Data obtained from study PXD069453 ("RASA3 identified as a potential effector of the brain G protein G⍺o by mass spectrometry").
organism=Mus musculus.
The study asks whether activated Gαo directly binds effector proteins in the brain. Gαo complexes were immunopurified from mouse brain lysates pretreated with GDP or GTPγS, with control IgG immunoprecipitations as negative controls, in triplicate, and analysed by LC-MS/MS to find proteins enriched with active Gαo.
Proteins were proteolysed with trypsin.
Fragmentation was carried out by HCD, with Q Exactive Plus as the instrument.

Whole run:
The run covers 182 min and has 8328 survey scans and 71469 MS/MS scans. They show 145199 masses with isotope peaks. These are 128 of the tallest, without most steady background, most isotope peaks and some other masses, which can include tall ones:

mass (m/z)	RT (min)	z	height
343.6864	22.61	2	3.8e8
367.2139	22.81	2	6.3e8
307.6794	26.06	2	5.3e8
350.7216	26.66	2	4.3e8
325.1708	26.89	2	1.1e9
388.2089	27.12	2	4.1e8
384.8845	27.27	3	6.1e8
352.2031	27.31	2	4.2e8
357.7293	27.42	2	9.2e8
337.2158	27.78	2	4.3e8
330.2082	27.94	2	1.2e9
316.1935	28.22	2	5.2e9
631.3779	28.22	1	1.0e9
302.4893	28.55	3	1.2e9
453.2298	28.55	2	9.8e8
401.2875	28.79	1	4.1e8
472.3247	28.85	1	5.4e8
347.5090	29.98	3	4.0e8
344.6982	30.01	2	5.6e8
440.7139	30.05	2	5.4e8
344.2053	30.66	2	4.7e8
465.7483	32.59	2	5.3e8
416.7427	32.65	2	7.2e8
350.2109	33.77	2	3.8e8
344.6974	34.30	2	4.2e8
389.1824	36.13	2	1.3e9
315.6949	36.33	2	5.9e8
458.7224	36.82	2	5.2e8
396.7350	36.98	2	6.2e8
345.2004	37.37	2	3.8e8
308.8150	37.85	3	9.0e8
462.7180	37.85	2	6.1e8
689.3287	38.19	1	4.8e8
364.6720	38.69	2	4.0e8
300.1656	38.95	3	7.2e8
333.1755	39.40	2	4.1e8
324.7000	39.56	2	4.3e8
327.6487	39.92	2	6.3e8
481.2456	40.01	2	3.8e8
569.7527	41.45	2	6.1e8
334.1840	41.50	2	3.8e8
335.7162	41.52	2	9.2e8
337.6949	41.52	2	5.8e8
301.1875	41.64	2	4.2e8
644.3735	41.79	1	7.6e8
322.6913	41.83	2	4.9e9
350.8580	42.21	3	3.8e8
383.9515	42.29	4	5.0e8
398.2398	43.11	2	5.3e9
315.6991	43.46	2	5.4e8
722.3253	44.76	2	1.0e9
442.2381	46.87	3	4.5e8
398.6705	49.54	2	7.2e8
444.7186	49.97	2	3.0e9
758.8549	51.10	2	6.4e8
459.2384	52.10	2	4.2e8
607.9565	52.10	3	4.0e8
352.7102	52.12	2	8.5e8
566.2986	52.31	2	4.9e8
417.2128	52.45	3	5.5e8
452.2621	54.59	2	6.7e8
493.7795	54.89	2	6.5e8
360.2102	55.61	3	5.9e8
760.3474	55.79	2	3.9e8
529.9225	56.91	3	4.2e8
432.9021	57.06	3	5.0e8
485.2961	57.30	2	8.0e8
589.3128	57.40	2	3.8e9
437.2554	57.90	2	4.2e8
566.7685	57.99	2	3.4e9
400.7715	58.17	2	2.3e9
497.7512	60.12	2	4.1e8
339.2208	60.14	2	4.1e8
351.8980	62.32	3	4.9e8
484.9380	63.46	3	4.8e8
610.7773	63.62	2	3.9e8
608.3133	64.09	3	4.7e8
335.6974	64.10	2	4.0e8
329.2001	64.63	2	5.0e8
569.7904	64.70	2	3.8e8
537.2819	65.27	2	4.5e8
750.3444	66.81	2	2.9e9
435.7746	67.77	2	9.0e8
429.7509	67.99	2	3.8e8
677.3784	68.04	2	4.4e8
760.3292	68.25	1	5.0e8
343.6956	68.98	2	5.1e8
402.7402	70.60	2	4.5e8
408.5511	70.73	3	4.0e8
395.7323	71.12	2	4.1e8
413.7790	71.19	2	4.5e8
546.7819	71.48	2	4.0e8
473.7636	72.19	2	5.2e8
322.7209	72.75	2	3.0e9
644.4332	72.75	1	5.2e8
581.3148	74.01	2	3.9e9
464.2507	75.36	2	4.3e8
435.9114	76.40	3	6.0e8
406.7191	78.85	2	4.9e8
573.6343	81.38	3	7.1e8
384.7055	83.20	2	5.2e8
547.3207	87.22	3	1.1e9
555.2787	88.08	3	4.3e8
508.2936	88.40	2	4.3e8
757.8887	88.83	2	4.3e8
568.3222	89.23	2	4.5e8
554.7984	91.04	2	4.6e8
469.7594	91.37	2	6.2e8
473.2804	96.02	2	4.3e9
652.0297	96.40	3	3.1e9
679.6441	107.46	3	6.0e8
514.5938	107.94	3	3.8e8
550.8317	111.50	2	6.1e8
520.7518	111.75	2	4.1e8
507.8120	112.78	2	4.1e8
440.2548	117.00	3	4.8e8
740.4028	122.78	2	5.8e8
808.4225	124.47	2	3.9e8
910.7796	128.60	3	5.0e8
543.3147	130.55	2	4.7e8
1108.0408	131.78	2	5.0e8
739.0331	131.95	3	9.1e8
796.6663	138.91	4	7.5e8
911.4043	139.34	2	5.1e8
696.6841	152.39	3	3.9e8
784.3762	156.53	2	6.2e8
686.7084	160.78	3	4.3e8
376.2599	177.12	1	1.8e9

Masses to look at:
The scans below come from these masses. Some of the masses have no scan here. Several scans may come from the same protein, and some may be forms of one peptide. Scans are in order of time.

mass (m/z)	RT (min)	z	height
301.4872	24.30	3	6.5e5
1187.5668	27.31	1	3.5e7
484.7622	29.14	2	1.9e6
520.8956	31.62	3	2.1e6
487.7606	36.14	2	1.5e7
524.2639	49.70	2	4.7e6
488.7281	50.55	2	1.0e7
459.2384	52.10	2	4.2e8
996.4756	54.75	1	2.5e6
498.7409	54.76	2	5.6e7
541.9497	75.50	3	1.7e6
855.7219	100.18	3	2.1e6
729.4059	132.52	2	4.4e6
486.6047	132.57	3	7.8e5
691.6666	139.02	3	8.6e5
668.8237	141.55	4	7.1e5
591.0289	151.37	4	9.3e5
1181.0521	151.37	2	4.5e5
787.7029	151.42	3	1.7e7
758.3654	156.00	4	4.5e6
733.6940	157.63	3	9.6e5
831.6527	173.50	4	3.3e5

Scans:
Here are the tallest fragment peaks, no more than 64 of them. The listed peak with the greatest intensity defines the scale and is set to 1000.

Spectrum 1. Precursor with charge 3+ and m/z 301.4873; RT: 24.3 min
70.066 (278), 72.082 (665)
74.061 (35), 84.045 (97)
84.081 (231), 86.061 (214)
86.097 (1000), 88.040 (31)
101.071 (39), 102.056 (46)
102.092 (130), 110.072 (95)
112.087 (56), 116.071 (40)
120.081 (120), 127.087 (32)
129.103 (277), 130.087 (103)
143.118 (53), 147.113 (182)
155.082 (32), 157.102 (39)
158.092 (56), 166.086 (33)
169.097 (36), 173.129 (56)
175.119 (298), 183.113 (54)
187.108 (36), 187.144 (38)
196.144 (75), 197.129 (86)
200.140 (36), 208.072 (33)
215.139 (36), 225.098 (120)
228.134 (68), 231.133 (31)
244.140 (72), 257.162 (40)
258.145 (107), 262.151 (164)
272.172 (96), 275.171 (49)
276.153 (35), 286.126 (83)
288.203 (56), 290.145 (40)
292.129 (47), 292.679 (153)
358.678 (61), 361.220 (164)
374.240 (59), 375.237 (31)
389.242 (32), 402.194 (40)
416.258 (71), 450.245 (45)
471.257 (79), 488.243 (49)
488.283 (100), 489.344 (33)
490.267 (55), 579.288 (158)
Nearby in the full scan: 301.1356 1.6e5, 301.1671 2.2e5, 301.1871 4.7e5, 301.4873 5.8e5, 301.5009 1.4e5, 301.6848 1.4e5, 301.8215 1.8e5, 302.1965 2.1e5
Proposed peptide: VSHEQFR
Reliability: 0.99
Source protein: Serine/threonine-protein kinase PAK 5 (Pak5, Q8C015) (or a close relative)
Fragment assignments:
175.119,y1 +R
450.245,y3 +QF
579.288,y4 +E
290.145,y4 2+
358.678,y5 2+ +H
402.194,y6 2+ +S
187.108,b2 +VS
158.092,y1-NH3
169.097,b2-H2O
72.082,imm. V
84.045,imm. E-H2O
101.071,imm. Q
102.056,imm. E
110.072,imm. H
112.087,imm. R-NH3
120.081,imm. F

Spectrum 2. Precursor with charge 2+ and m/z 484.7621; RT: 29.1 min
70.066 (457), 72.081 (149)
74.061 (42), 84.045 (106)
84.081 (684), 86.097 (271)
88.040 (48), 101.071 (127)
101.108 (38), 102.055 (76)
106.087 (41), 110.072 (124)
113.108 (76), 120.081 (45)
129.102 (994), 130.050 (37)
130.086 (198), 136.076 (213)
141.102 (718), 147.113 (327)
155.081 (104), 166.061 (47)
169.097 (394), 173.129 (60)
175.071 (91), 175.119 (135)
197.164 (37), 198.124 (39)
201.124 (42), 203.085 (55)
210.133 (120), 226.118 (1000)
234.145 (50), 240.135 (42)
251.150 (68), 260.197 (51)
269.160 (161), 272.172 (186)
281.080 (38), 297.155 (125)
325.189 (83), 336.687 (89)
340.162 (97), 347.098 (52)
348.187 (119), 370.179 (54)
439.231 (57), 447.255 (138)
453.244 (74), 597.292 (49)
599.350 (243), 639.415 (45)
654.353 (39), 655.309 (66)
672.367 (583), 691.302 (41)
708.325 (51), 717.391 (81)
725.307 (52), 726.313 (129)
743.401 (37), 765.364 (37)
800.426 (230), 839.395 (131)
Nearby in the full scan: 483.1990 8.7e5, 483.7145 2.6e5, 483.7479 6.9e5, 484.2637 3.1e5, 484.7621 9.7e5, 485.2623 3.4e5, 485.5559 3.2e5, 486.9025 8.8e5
Proposed peptide: (+26.02)-AAGAPQVNSK
Reliability: 0.85
Source protein: Neurabin-2 (Ppp1r9b, Q6R891)
Fragment assignments:
147.113,y1 +K
234.145,y2 +S
348.187,y3 +N
447.255,y4 +V
672.367,y6 +PQ
336.687,y6 2+
743.401,y7 +A
800.426,y8 +G
169.097,b2 +(+26.02)-AA
226.118,b3 +G
297.155,b4 +A
129.102,y1-H2O
130.086,y1-NH3
654.353,y6-H2O
141.102,a2
198.124,a3
269.160,a4
325.189,internal PQV
439.231,internal PQVN
70.066,imm. P
72.081,imm. V
84.045,imm. Q-NH3
84.081,imm. K-NH3
101.071,imm. Q
101.108,imm. K

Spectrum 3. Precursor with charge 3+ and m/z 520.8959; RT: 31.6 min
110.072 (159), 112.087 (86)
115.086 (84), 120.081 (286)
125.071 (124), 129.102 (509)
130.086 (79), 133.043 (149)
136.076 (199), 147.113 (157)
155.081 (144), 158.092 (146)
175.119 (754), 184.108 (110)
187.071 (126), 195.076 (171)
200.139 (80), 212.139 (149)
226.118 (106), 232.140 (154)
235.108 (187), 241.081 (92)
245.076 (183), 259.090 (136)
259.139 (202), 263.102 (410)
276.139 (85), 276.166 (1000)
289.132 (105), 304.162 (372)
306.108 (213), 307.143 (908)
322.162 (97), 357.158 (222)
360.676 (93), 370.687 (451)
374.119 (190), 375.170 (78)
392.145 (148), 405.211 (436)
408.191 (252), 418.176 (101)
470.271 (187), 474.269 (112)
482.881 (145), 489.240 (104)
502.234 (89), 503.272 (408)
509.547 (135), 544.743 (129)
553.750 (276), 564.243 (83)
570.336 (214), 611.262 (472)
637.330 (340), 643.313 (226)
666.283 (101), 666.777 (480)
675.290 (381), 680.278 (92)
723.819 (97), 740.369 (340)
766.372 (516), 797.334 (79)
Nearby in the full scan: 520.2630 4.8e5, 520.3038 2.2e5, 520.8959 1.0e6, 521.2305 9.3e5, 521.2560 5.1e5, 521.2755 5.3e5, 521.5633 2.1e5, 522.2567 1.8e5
Proposed peptide: NPQDEQERMEER
Reliability: 0.99
Source protein: a variant or close relative of Ankyrin-2 (Ank2, Q8C8R3)
Fragment assignments:
175.119,y1 +R
304.162,y2 +E
564.243,y4 +ME
360.676,y5 2+ +R
553.750,y8 2+ +EQE
611.262,y9 2+ +D
675.290,y10 2+ +Q
723.819,y11 2+ +P
482.881,y11 3+
158.092,y1-NH3
544.743,y8-H2O 2+
666.283,y10-H2O 2+
666.777,y10-NH3 2+
195.076,b2-NH3
184.108,a2
112.087,imm. R-NH3

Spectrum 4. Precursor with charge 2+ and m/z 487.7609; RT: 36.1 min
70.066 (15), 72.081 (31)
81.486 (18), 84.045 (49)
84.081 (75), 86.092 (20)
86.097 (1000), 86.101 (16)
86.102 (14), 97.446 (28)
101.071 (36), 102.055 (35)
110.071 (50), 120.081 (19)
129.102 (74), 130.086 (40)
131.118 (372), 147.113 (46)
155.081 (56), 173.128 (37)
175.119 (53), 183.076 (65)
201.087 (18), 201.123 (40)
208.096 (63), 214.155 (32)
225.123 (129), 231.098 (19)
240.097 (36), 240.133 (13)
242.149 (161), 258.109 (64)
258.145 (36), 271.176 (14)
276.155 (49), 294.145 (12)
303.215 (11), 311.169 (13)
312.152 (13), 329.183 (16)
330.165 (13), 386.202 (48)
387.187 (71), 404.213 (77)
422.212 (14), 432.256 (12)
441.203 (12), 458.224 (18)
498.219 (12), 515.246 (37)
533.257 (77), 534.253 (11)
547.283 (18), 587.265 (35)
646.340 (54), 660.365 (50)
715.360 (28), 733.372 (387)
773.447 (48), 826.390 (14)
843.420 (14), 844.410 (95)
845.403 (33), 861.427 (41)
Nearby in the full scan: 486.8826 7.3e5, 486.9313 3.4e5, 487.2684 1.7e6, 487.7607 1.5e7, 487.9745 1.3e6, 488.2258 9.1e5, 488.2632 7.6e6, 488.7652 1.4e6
Proposed peptide: LQSLEQEK
Reliability: 0.99
Source protein: Neurabin-2 (Ppp1r9b, Q6R891)
Fragment assignments:
147.113,y1 +K
276.155,y2 +E
404.213,y3 +Q
533.257,y4 +E
646.340,y5 +L
733.372,y6 +S
861.427,y7 +Q
242.149,b2 +LQ
329.183,b3 +S
129.102,y1-H2O
130.086,y1-NH3
258.145,y2-H2O
386.202,y3-H2O
387.187,y3-NH3
515.246,y4-H2O
715.360,y6-H2O
843.420,y7-H2O
844.410,y7-NH3
422.212,y7-H2O 2+
225.123,b2-NH3
311.169,b3-H2O
312.152,b3-NH3
214.155,a2
173.128,internal SL-CO
201.123,internal SL
240.097,internal EQ-H2O
258.109,internal EQ
330.165,internal SLE
458.224,internal QSLE
84.045,imm. E-H2O
84.081,imm. K-NH3
86.097,imm. L/I
101.071,imm. Q
102.055,imm. E

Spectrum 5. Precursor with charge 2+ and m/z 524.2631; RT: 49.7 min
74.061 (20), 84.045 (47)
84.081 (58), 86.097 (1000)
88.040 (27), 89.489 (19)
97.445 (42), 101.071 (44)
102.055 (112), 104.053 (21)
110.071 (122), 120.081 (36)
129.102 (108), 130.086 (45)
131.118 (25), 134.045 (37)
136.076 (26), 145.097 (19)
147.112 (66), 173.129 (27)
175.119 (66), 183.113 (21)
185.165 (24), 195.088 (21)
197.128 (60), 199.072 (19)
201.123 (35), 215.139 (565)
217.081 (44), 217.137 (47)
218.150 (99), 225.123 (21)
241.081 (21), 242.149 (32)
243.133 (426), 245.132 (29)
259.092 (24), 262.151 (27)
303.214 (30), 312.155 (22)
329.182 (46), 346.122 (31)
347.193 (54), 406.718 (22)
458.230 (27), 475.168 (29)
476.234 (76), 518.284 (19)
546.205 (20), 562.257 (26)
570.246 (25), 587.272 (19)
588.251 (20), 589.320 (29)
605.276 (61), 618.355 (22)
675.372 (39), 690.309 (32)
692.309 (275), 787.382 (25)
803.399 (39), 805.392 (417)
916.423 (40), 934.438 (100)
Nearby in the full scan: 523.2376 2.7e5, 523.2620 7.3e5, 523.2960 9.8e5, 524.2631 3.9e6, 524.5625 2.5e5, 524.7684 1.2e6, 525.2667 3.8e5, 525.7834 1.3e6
Proposed peptide: LTVEEEEAK
Reliability: 0.99
Source protein: Sodium/calcium exchanger 3 (Slc8a3, S4R2P9)
Fragment assignments:
147.112,y1 +K
218.150,y2 +A
347.193,y3 +E
476.234,y4 +E
605.276,y5 +E
934.438,y8 +TVE
215.139,b2 +LT
129.102,y1-H2O
130.086,y1-NH3
201.123,y2-NH3
329.182,y3-H2O
458.230,y4-H2O
587.272,y5-H2O
588.251,y5-NH3
916.423,y8-H2O
197.128,b2-H2O
241.081,internal EE-H2O
259.092,internal EE
74.061,imm. T
84.045,imm. E-H2O
84.081,imm. K-NH3
86.097,imm. L/I
102.055,imm. E

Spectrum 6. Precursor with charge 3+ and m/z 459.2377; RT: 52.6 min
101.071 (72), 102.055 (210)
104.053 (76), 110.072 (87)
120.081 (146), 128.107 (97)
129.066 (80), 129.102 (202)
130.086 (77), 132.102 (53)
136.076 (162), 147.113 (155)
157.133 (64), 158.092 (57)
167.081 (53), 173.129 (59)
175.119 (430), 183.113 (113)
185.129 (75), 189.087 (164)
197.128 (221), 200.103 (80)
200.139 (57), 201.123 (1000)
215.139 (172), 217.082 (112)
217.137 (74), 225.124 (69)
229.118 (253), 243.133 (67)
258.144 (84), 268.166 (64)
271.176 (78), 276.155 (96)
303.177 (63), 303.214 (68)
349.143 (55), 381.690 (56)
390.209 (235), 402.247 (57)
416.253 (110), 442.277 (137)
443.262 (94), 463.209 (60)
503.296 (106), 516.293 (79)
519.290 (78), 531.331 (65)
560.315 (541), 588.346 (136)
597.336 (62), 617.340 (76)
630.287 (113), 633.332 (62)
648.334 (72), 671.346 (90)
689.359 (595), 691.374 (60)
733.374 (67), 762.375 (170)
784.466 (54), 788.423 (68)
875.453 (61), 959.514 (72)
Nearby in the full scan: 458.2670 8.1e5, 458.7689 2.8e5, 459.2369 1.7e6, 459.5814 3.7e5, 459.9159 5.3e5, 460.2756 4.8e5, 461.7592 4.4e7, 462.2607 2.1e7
Proposed peptide: TRNEELAQTWK
Reliability: 0.80
Lower-ranked matches: SEAQEEIGDLKR selected as M+1 - 0.10
Source protein: Nuclear protein localization protein 4 homolog (Nploc4, P60670), if the peptide is right
Fragment assignments under the best match:
147.113,y1 +K
633.332,y5
875.453,y7 +EL
630.287,b5
129.102,y1-H2O
130.086,y1-NH3
101.071,imm. Q
102.055,imm. E
Likely interfering peptide: DLEGLSQR (2+, m/z 459.24): y1 175.119, b2 229.118, y2 303.177, y3 390.209, y4 503.296, y5 560.315, y6 689.359

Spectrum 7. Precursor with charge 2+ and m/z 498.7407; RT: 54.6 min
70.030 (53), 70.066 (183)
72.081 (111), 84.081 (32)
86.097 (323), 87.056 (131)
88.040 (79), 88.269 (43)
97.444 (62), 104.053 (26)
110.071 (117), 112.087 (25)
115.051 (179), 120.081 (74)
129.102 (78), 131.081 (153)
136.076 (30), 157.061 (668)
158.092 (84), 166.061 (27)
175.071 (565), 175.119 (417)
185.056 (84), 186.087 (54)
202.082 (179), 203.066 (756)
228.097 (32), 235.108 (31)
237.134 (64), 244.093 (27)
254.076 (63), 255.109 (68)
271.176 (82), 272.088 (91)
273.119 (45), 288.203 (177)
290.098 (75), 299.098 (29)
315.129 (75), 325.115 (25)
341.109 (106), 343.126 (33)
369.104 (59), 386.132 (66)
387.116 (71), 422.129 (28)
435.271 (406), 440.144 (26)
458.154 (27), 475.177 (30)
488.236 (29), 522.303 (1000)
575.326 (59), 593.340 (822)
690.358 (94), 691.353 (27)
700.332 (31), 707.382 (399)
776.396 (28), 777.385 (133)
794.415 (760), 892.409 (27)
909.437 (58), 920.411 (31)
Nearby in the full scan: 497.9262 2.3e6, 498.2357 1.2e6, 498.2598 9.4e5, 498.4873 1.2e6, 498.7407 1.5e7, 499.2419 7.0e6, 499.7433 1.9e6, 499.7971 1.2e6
Proposed peptide: SDSNASFLR
Reliability: 0.99
Source protein: Ankyrin-2 (Ank2, Q8C8R3)
Fragment assignments:
175.119,y1 +R
288.203,y2 +L
435.271,y3 +F
522.303,y4 +S
593.340,y5 +A
707.382,y6 +N
794.415,y7 +S
909.437,y8 +D
203.066,b2 +SD
290.098,b3 +S
475.177,b5 +NA
158.092,y1-NH3
271.176,y2-NH3
575.326,y5-H2O
690.358,y6-NH3
776.396,y7-H2O
777.385,y7-NH3
892.409,y8-NH3
185.056,b2-H2O
272.088,b3-H2O
386.132,b4-H2O
387.116,b4-NH3
458.154,b5-NH3
175.071,a2
186.087,internal NA
202.082,internal SN
235.108,internal SF
255.109,internal SNA-H2O
273.119,internal SNA
86.097,imm. L/I
87.056,imm. N
88.040,imm. D
112.087,imm. R-NH3
120.081,imm. F

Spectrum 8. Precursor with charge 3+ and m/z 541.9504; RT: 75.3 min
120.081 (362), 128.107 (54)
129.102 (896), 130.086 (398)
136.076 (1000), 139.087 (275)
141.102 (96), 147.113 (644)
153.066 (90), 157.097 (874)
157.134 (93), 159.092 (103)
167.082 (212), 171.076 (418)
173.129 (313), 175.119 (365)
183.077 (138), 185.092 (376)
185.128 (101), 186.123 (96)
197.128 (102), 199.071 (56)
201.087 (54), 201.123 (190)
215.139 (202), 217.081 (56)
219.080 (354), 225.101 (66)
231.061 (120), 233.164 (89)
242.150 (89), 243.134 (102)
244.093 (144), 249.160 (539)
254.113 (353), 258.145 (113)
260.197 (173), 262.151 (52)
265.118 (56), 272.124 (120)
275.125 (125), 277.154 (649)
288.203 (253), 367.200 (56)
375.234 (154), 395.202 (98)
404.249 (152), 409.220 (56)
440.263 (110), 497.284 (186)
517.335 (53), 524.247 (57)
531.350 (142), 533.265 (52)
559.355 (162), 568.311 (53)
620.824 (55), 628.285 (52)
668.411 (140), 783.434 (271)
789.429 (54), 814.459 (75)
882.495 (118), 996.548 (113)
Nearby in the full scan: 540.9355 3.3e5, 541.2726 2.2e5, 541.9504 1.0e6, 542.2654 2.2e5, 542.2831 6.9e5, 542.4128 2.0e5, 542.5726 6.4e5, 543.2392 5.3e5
Proposed peptide: (+26.02)-ASSLNENVDHSALLK
Reliability: 0.90
Source protein: Neurabin-2 (Ppp1r9b, Q6R891)
Fragment assignments:
147.113,y1 +K
260.197,y2 +L
531.350,y5 +SAL
668.411,y6 +H
783.434,y7 +D
996.548,y9 +NV
185.092,b2 +(+26.02)-AS
272.124,b3 +S
129.102,y1-H2O
130.086,y1-NH3
167.082,b2-H2O
254.113,b3-H2O
367.200,b4-H2O
157.097,a2
409.220,internal HSAL

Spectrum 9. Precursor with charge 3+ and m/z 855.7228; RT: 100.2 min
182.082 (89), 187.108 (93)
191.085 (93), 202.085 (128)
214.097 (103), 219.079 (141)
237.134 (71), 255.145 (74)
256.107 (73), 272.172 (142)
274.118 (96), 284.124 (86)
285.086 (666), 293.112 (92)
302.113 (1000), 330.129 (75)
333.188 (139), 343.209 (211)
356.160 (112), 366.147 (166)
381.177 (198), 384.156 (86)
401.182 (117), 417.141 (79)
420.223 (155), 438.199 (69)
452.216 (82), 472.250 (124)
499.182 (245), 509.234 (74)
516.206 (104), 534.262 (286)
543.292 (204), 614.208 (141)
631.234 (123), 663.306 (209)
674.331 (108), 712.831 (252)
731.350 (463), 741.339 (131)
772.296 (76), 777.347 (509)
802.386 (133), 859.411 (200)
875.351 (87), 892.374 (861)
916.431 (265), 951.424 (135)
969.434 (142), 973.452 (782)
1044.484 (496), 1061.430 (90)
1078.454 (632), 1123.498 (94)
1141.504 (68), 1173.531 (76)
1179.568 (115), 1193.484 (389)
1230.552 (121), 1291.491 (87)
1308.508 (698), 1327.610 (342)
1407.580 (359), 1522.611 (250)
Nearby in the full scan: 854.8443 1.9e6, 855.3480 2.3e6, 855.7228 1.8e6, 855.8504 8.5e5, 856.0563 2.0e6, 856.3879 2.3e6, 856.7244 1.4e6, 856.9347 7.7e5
Proposed peptide: SMFLQM(+15.99)GTTAGPPGEAGGGAGMAEAPR
Reliability: 0.99
Source protein: Neurabin-2 (Ppp1r9b, Q6R891)
Fragment assignments:
272.172,y2 +PR
343.209,y3 +A
472.250,y4 +E
543.292,y5 +A
674.331,y6 +M
731.350,y7 +G
802.386,y8 +A
859.411,y9 +G
916.431,y10 +G
973.452,y11 +G
1044.484,y12 +A
1173.531,y13 +E
1230.552,y14 +G
1327.610,y15 +P
712.831,y16 2+ +P
741.339,y17 2+ +G
219.079,b2 +SM
366.147,b3 +F
1141.504,b11
255.145,y2-NH3
1123.498,b11-H2O
191.085,a2
284.124,internal PGE
381.177,internal PPGE
452.216,internal PPGEA
509.234,internal PPGEAG
Likely interfering peptide: WDVDDWDNENSSAR (2+, m/z 854.84): b2 302.113, y3 333.188, b3 401.182, y4 420.223, b4 516.206, y5 534.262, b5 631.234, y6 663.306, y7 777.347, y8 892.374, y9 1078.454, y10 1193.484, y11 1308.508, y12 1407.580, y13 1522.611

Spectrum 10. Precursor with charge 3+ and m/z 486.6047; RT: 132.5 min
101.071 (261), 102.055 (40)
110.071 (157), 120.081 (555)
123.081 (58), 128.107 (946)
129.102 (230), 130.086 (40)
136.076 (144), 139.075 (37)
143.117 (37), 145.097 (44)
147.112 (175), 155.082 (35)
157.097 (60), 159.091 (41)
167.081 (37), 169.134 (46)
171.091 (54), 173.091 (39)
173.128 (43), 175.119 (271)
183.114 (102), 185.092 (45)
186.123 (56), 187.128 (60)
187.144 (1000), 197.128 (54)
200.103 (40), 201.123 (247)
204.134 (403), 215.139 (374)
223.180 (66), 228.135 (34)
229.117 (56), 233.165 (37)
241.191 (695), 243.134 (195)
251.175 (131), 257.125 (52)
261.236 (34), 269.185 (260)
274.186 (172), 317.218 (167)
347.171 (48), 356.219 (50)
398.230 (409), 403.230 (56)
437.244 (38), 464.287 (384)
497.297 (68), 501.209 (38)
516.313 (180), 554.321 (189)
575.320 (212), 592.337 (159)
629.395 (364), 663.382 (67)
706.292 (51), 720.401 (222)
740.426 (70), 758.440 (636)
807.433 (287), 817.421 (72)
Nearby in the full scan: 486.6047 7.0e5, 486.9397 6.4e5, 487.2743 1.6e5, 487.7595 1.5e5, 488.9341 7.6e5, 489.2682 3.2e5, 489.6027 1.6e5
Proposed peptide: (+42.01)-LIEVGPSGAQFLGK
Reliability: 0.85
Source protein: a variant or close relative of Ankyrin-2 (Ank2, Q8C8R3)
Fragment assignments:
147.112,y1 +K
204.134,y2 +G
317.218,y3 +L
464.287,y4 +F
592.337,y5 +Q
663.382,y6 +A
720.401,y7 +G
807.433,y8 +S
269.185,b2 +(+42.01)-LI
398.230,b3 +E
497.297,b4 +V
554.321,b5 +G
129.102,y1-H2O
130.086,y1-NH3
186.123,y2-H2O
575.320,y5-NH3
251.175,b2-H2O
128.107,a1
241.191,a2
155.082,internal GP
157.097,internal VG
167.081,internal PS-H2O
185.092,internal PS
200.103,internal AQ
201.123,internal EV-CO
215.139,internal IE-CO
229.117,internal EV
243.134,internal IE
257.125,internal GAQ
347.171,internal AQF
101.071,imm. Q
102.055,imm. E
120.081,imm. F

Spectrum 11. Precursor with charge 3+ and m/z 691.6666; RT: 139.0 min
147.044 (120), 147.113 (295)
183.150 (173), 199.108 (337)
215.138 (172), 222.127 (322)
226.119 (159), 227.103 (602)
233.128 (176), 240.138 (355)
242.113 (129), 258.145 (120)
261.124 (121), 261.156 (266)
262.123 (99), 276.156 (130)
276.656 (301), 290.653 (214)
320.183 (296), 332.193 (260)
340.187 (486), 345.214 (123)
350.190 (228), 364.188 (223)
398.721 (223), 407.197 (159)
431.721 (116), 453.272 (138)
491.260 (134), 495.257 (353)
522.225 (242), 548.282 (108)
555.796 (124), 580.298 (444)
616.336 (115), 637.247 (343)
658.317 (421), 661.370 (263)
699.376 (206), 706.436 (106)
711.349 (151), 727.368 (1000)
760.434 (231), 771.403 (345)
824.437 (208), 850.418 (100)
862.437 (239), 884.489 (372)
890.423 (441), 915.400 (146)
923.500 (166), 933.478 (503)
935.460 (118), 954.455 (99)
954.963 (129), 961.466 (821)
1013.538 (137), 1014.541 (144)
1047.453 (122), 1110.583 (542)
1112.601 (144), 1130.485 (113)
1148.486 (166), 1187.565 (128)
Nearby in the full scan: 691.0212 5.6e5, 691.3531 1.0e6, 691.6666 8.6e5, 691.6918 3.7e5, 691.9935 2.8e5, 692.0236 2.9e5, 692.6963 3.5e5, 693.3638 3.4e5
Proposed peptide: unassigned

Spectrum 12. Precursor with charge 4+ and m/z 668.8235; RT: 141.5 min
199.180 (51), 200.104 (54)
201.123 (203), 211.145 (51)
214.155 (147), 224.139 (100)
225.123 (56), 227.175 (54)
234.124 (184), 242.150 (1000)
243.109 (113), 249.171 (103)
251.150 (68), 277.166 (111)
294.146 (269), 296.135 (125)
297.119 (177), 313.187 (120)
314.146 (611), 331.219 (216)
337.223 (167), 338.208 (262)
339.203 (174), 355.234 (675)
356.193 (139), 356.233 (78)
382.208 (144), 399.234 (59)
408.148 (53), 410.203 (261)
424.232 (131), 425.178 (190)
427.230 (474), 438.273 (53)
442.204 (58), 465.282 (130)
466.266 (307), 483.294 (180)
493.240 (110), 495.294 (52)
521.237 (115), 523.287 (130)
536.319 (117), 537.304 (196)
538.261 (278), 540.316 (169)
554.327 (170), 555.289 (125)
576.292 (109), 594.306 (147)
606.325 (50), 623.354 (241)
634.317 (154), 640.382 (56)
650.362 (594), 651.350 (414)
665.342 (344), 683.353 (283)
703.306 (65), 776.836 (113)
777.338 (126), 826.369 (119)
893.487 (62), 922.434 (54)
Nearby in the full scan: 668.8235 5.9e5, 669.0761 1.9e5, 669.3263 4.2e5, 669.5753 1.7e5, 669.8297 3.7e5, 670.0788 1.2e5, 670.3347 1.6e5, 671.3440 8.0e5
Proposed peptide: (+26.02)-IHFSTAPIQVFSTYSNEDYDRR
Reliability: 0.30
Source protein: Neurabin-2 (Ppp1r9b, Q6R891), if the peptide is right
Fragment assignments:
331.219,y2 +RR
703.306,y11 2+
776.836,y12 2+ +F
826.369,y13 2+ +V
277.166,b2 +(+26.02)-IH
424.232,b3 +F
683.353,b6 +STA
893.487,b8 +PI
594.306,b5-H2O
665.342,b6-H2O
249.171,a2
777.338,y12 2+ M+1

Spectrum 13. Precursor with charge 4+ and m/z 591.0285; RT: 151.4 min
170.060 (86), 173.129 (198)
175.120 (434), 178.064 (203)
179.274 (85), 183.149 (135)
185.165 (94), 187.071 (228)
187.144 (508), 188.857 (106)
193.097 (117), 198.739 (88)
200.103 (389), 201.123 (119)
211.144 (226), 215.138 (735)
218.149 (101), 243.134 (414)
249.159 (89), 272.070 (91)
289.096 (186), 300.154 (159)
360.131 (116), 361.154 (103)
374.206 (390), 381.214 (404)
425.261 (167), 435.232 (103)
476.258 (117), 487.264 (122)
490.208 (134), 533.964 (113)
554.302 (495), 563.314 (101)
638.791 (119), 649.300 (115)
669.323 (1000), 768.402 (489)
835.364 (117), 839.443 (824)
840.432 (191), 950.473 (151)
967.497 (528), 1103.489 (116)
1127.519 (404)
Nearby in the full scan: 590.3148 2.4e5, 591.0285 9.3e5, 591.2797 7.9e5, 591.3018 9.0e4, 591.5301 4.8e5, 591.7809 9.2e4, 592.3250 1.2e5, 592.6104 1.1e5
Proposed peptide: LEGYWGEAQSLC(+57.02)QAVDEHLR
Reliability: 0.99
Source protein: Neurabin-2 (Ppp1r9b, Q6R891)
Fragment assignments:
175.120,y1 +R
425.261,y3 +HL
554.302,y4 +E
669.323,y5 +D
768.402,y6 +V
839.443,y7 +A
967.497,y8 +Q
1127.519,y9 +C(+57.02)
243.134,b2 +LE
300.154,b3 +G
649.300,b5 +YW
835.364,b7 +GE
950.473,y8-NH3
1103.489,b10-H2O
215.138,a2
173.129,internal SL-CO
187.071,internal EG
200.103,internal AQ
201.123,internal SL
289.096,internal C(+57.02)Q
360.131,internal C(+57.02)QA
361.154,internal SLC(+57.02)

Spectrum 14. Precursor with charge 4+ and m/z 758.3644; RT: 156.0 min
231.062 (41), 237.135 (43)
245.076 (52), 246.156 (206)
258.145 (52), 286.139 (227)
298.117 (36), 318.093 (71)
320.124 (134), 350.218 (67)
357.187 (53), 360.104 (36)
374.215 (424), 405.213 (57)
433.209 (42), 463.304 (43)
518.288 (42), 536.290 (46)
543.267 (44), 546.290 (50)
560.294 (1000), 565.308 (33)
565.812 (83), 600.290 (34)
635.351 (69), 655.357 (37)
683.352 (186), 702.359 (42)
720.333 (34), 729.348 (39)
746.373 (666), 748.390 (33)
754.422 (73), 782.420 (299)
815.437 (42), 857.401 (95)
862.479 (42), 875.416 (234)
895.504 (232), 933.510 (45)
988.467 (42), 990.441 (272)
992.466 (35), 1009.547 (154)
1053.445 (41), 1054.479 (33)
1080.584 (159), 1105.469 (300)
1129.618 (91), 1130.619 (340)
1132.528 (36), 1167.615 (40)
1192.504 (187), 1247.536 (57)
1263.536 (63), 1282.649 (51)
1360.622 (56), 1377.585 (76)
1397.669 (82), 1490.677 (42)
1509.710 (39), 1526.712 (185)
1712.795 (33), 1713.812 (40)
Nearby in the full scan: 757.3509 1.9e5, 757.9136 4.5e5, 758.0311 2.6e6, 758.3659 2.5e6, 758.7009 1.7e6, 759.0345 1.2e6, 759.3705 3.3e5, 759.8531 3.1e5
Proposed peptide: DRFTAESYTVLGDTLIDGGEHYWEVR selected as M+1
Reliability: 0.55
Source protein: Fibronectin type III and SPRY domain-containing protein 1 (Fsd1, Q7TPM6), if the peptide is right
Fragment assignments:
1132.528,y9
1247.536,y10 +D
1360.622,y11 +I
720.333,b6
1053.445,b9-H2O

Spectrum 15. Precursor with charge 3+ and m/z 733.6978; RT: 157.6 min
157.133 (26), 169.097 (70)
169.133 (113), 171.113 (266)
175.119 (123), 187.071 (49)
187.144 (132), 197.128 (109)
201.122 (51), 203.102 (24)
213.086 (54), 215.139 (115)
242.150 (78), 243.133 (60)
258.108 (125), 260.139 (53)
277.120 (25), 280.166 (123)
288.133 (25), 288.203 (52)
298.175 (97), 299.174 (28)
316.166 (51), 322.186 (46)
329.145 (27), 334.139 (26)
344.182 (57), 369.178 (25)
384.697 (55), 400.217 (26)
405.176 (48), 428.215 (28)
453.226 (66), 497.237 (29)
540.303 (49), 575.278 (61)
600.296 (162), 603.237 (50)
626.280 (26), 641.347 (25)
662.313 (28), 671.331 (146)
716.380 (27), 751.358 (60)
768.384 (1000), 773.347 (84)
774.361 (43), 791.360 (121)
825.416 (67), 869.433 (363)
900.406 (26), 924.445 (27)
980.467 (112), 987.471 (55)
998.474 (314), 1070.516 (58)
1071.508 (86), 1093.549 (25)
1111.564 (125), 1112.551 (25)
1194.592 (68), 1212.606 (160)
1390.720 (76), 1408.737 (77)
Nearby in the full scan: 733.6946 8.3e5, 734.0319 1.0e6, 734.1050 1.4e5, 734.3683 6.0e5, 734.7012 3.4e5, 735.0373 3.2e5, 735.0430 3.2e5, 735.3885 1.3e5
Proposed peptide: AVAGEFSEPVTLETPAFMFR
Reliability: 0.99
Source protein: Fibronectin type III and SPRY domain-containing protein 1 (Fsd1, Q7TPM6)
Fragment assignments:
175.119,y1 +R
322.186,y2 +F
453.226,y3 +M
600.296,y4 +F
671.331,y5 +A
768.384,y6 +P
384.697,y6 2+
869.433,y7 +T
998.474,y8 +E
1111.564,y9 +L
1212.606,y10 +T
1408.737,y12 +PV
171.113,b2 +AV
242.150,b3 +A
299.174,b4 +G
428.215,b5 +E
575.278,b6 +F
662.313,b7 +S
791.360,b8 +E
987.471,b10 +PV
751.358,y6-NH3
980.467,y8-H2O
1093.549,y9-H2O
1194.592,y10-H2O
1390.720,y12-H2O
773.347,b8-H2O
1070.516,b11-H2O
400.217,a5
169.097,internal PA
169.133,internal PV-CO
187.071,internal GE
187.144,internal TL-CO
197.128,internal PV
201.122,internal VT
215.139,internal TL
243.133,internal LE
258.108,internal AGE
277.120,internal EF
280.166,internal PVT-H2O
298.175,internal PVT
316.166,internal PAF
334.139,internal GEF
344.182,internal TLE
405.176,internal AGEF
540.303,internal PVTLE
641.347,internal PVTLET

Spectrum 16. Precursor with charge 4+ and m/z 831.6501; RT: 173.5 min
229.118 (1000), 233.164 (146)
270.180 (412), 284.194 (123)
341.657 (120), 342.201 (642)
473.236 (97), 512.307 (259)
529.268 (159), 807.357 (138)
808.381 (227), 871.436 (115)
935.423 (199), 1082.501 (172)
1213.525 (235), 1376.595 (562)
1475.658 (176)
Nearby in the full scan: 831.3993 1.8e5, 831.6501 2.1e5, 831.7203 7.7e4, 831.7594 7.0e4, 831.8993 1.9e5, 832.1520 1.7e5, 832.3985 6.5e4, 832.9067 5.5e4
Proposed peptide: unidentified

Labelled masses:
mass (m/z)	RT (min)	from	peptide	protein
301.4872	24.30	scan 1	VSHEQFR	Pak5 (or a close relative)
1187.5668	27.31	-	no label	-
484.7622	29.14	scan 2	(+26.02)-AAGAPQVNSK	Ppp1r9b
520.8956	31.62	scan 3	NPQDEQERMEER	a variant or close relative of Ank2
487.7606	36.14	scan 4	LQSLEQEK	Ppp1r9b
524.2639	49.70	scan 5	LTVEEEEAK	Slc8a3
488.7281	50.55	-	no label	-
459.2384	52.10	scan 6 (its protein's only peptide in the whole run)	TRNEELAQTWK (uncertain)	Nploc4, if the peptide is right (rests on one peptide)
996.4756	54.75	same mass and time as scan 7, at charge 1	SDSNASFLR	Ank2
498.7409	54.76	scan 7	SDSNASFLR	Ank2
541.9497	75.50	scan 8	(+26.02)-ASSLNENVDHSALLK	Ppp1r9b
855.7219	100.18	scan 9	SMFLQM(+15.99)GTTAGPPGEAGGGAGMAEAPR	Ppp1r9b
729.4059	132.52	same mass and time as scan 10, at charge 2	(+42.01)-LIEVGPSGAQFLGK	a variant or close relative of Ank2
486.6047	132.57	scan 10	(+42.01)-LIEVGPSGAQFLGK	a variant or close relative of Ank2
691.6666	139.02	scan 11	no label	-
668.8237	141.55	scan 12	(+26.02)-IHFSTAPIQVFSTYSNEDYDRR (only a guess)	Ppp1r9b, if the peptide is right
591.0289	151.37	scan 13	LEGYWGEAQSLC(+57.02)QAVDEHLR	Ppp1r9b
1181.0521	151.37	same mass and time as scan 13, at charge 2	LEGYWGEAQSLC(+57.02)QAVDEHLR	Ppp1r9b
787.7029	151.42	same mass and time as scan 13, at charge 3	LEGYWGEAQSLC(+57.02)QAVDEHLR	Ppp1r9b
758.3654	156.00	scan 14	DRFTAESYTVLGDTLIDGGEHYWEVR selected as M+1 (uncertain)	Fsd1, if the peptide is right
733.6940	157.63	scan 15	AVAGEFSEPVTLETPAFMFR	Fsd1
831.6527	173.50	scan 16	no label	-

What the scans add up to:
- Scans 2, 4, 8, 9 and 13: 5 peptides of Neurabin-2 (Ppp1r9b, Q6R891). These scans cover residues 59-85, 98-112, 233-242, 692-699 and 723-742 of its 817 residues. Scan 12 may belong here too.
- Scans 3, 7 and 10: 3 peptides of Ankyrin-2 (Ank2, Q8C8R3) or of its close relatives.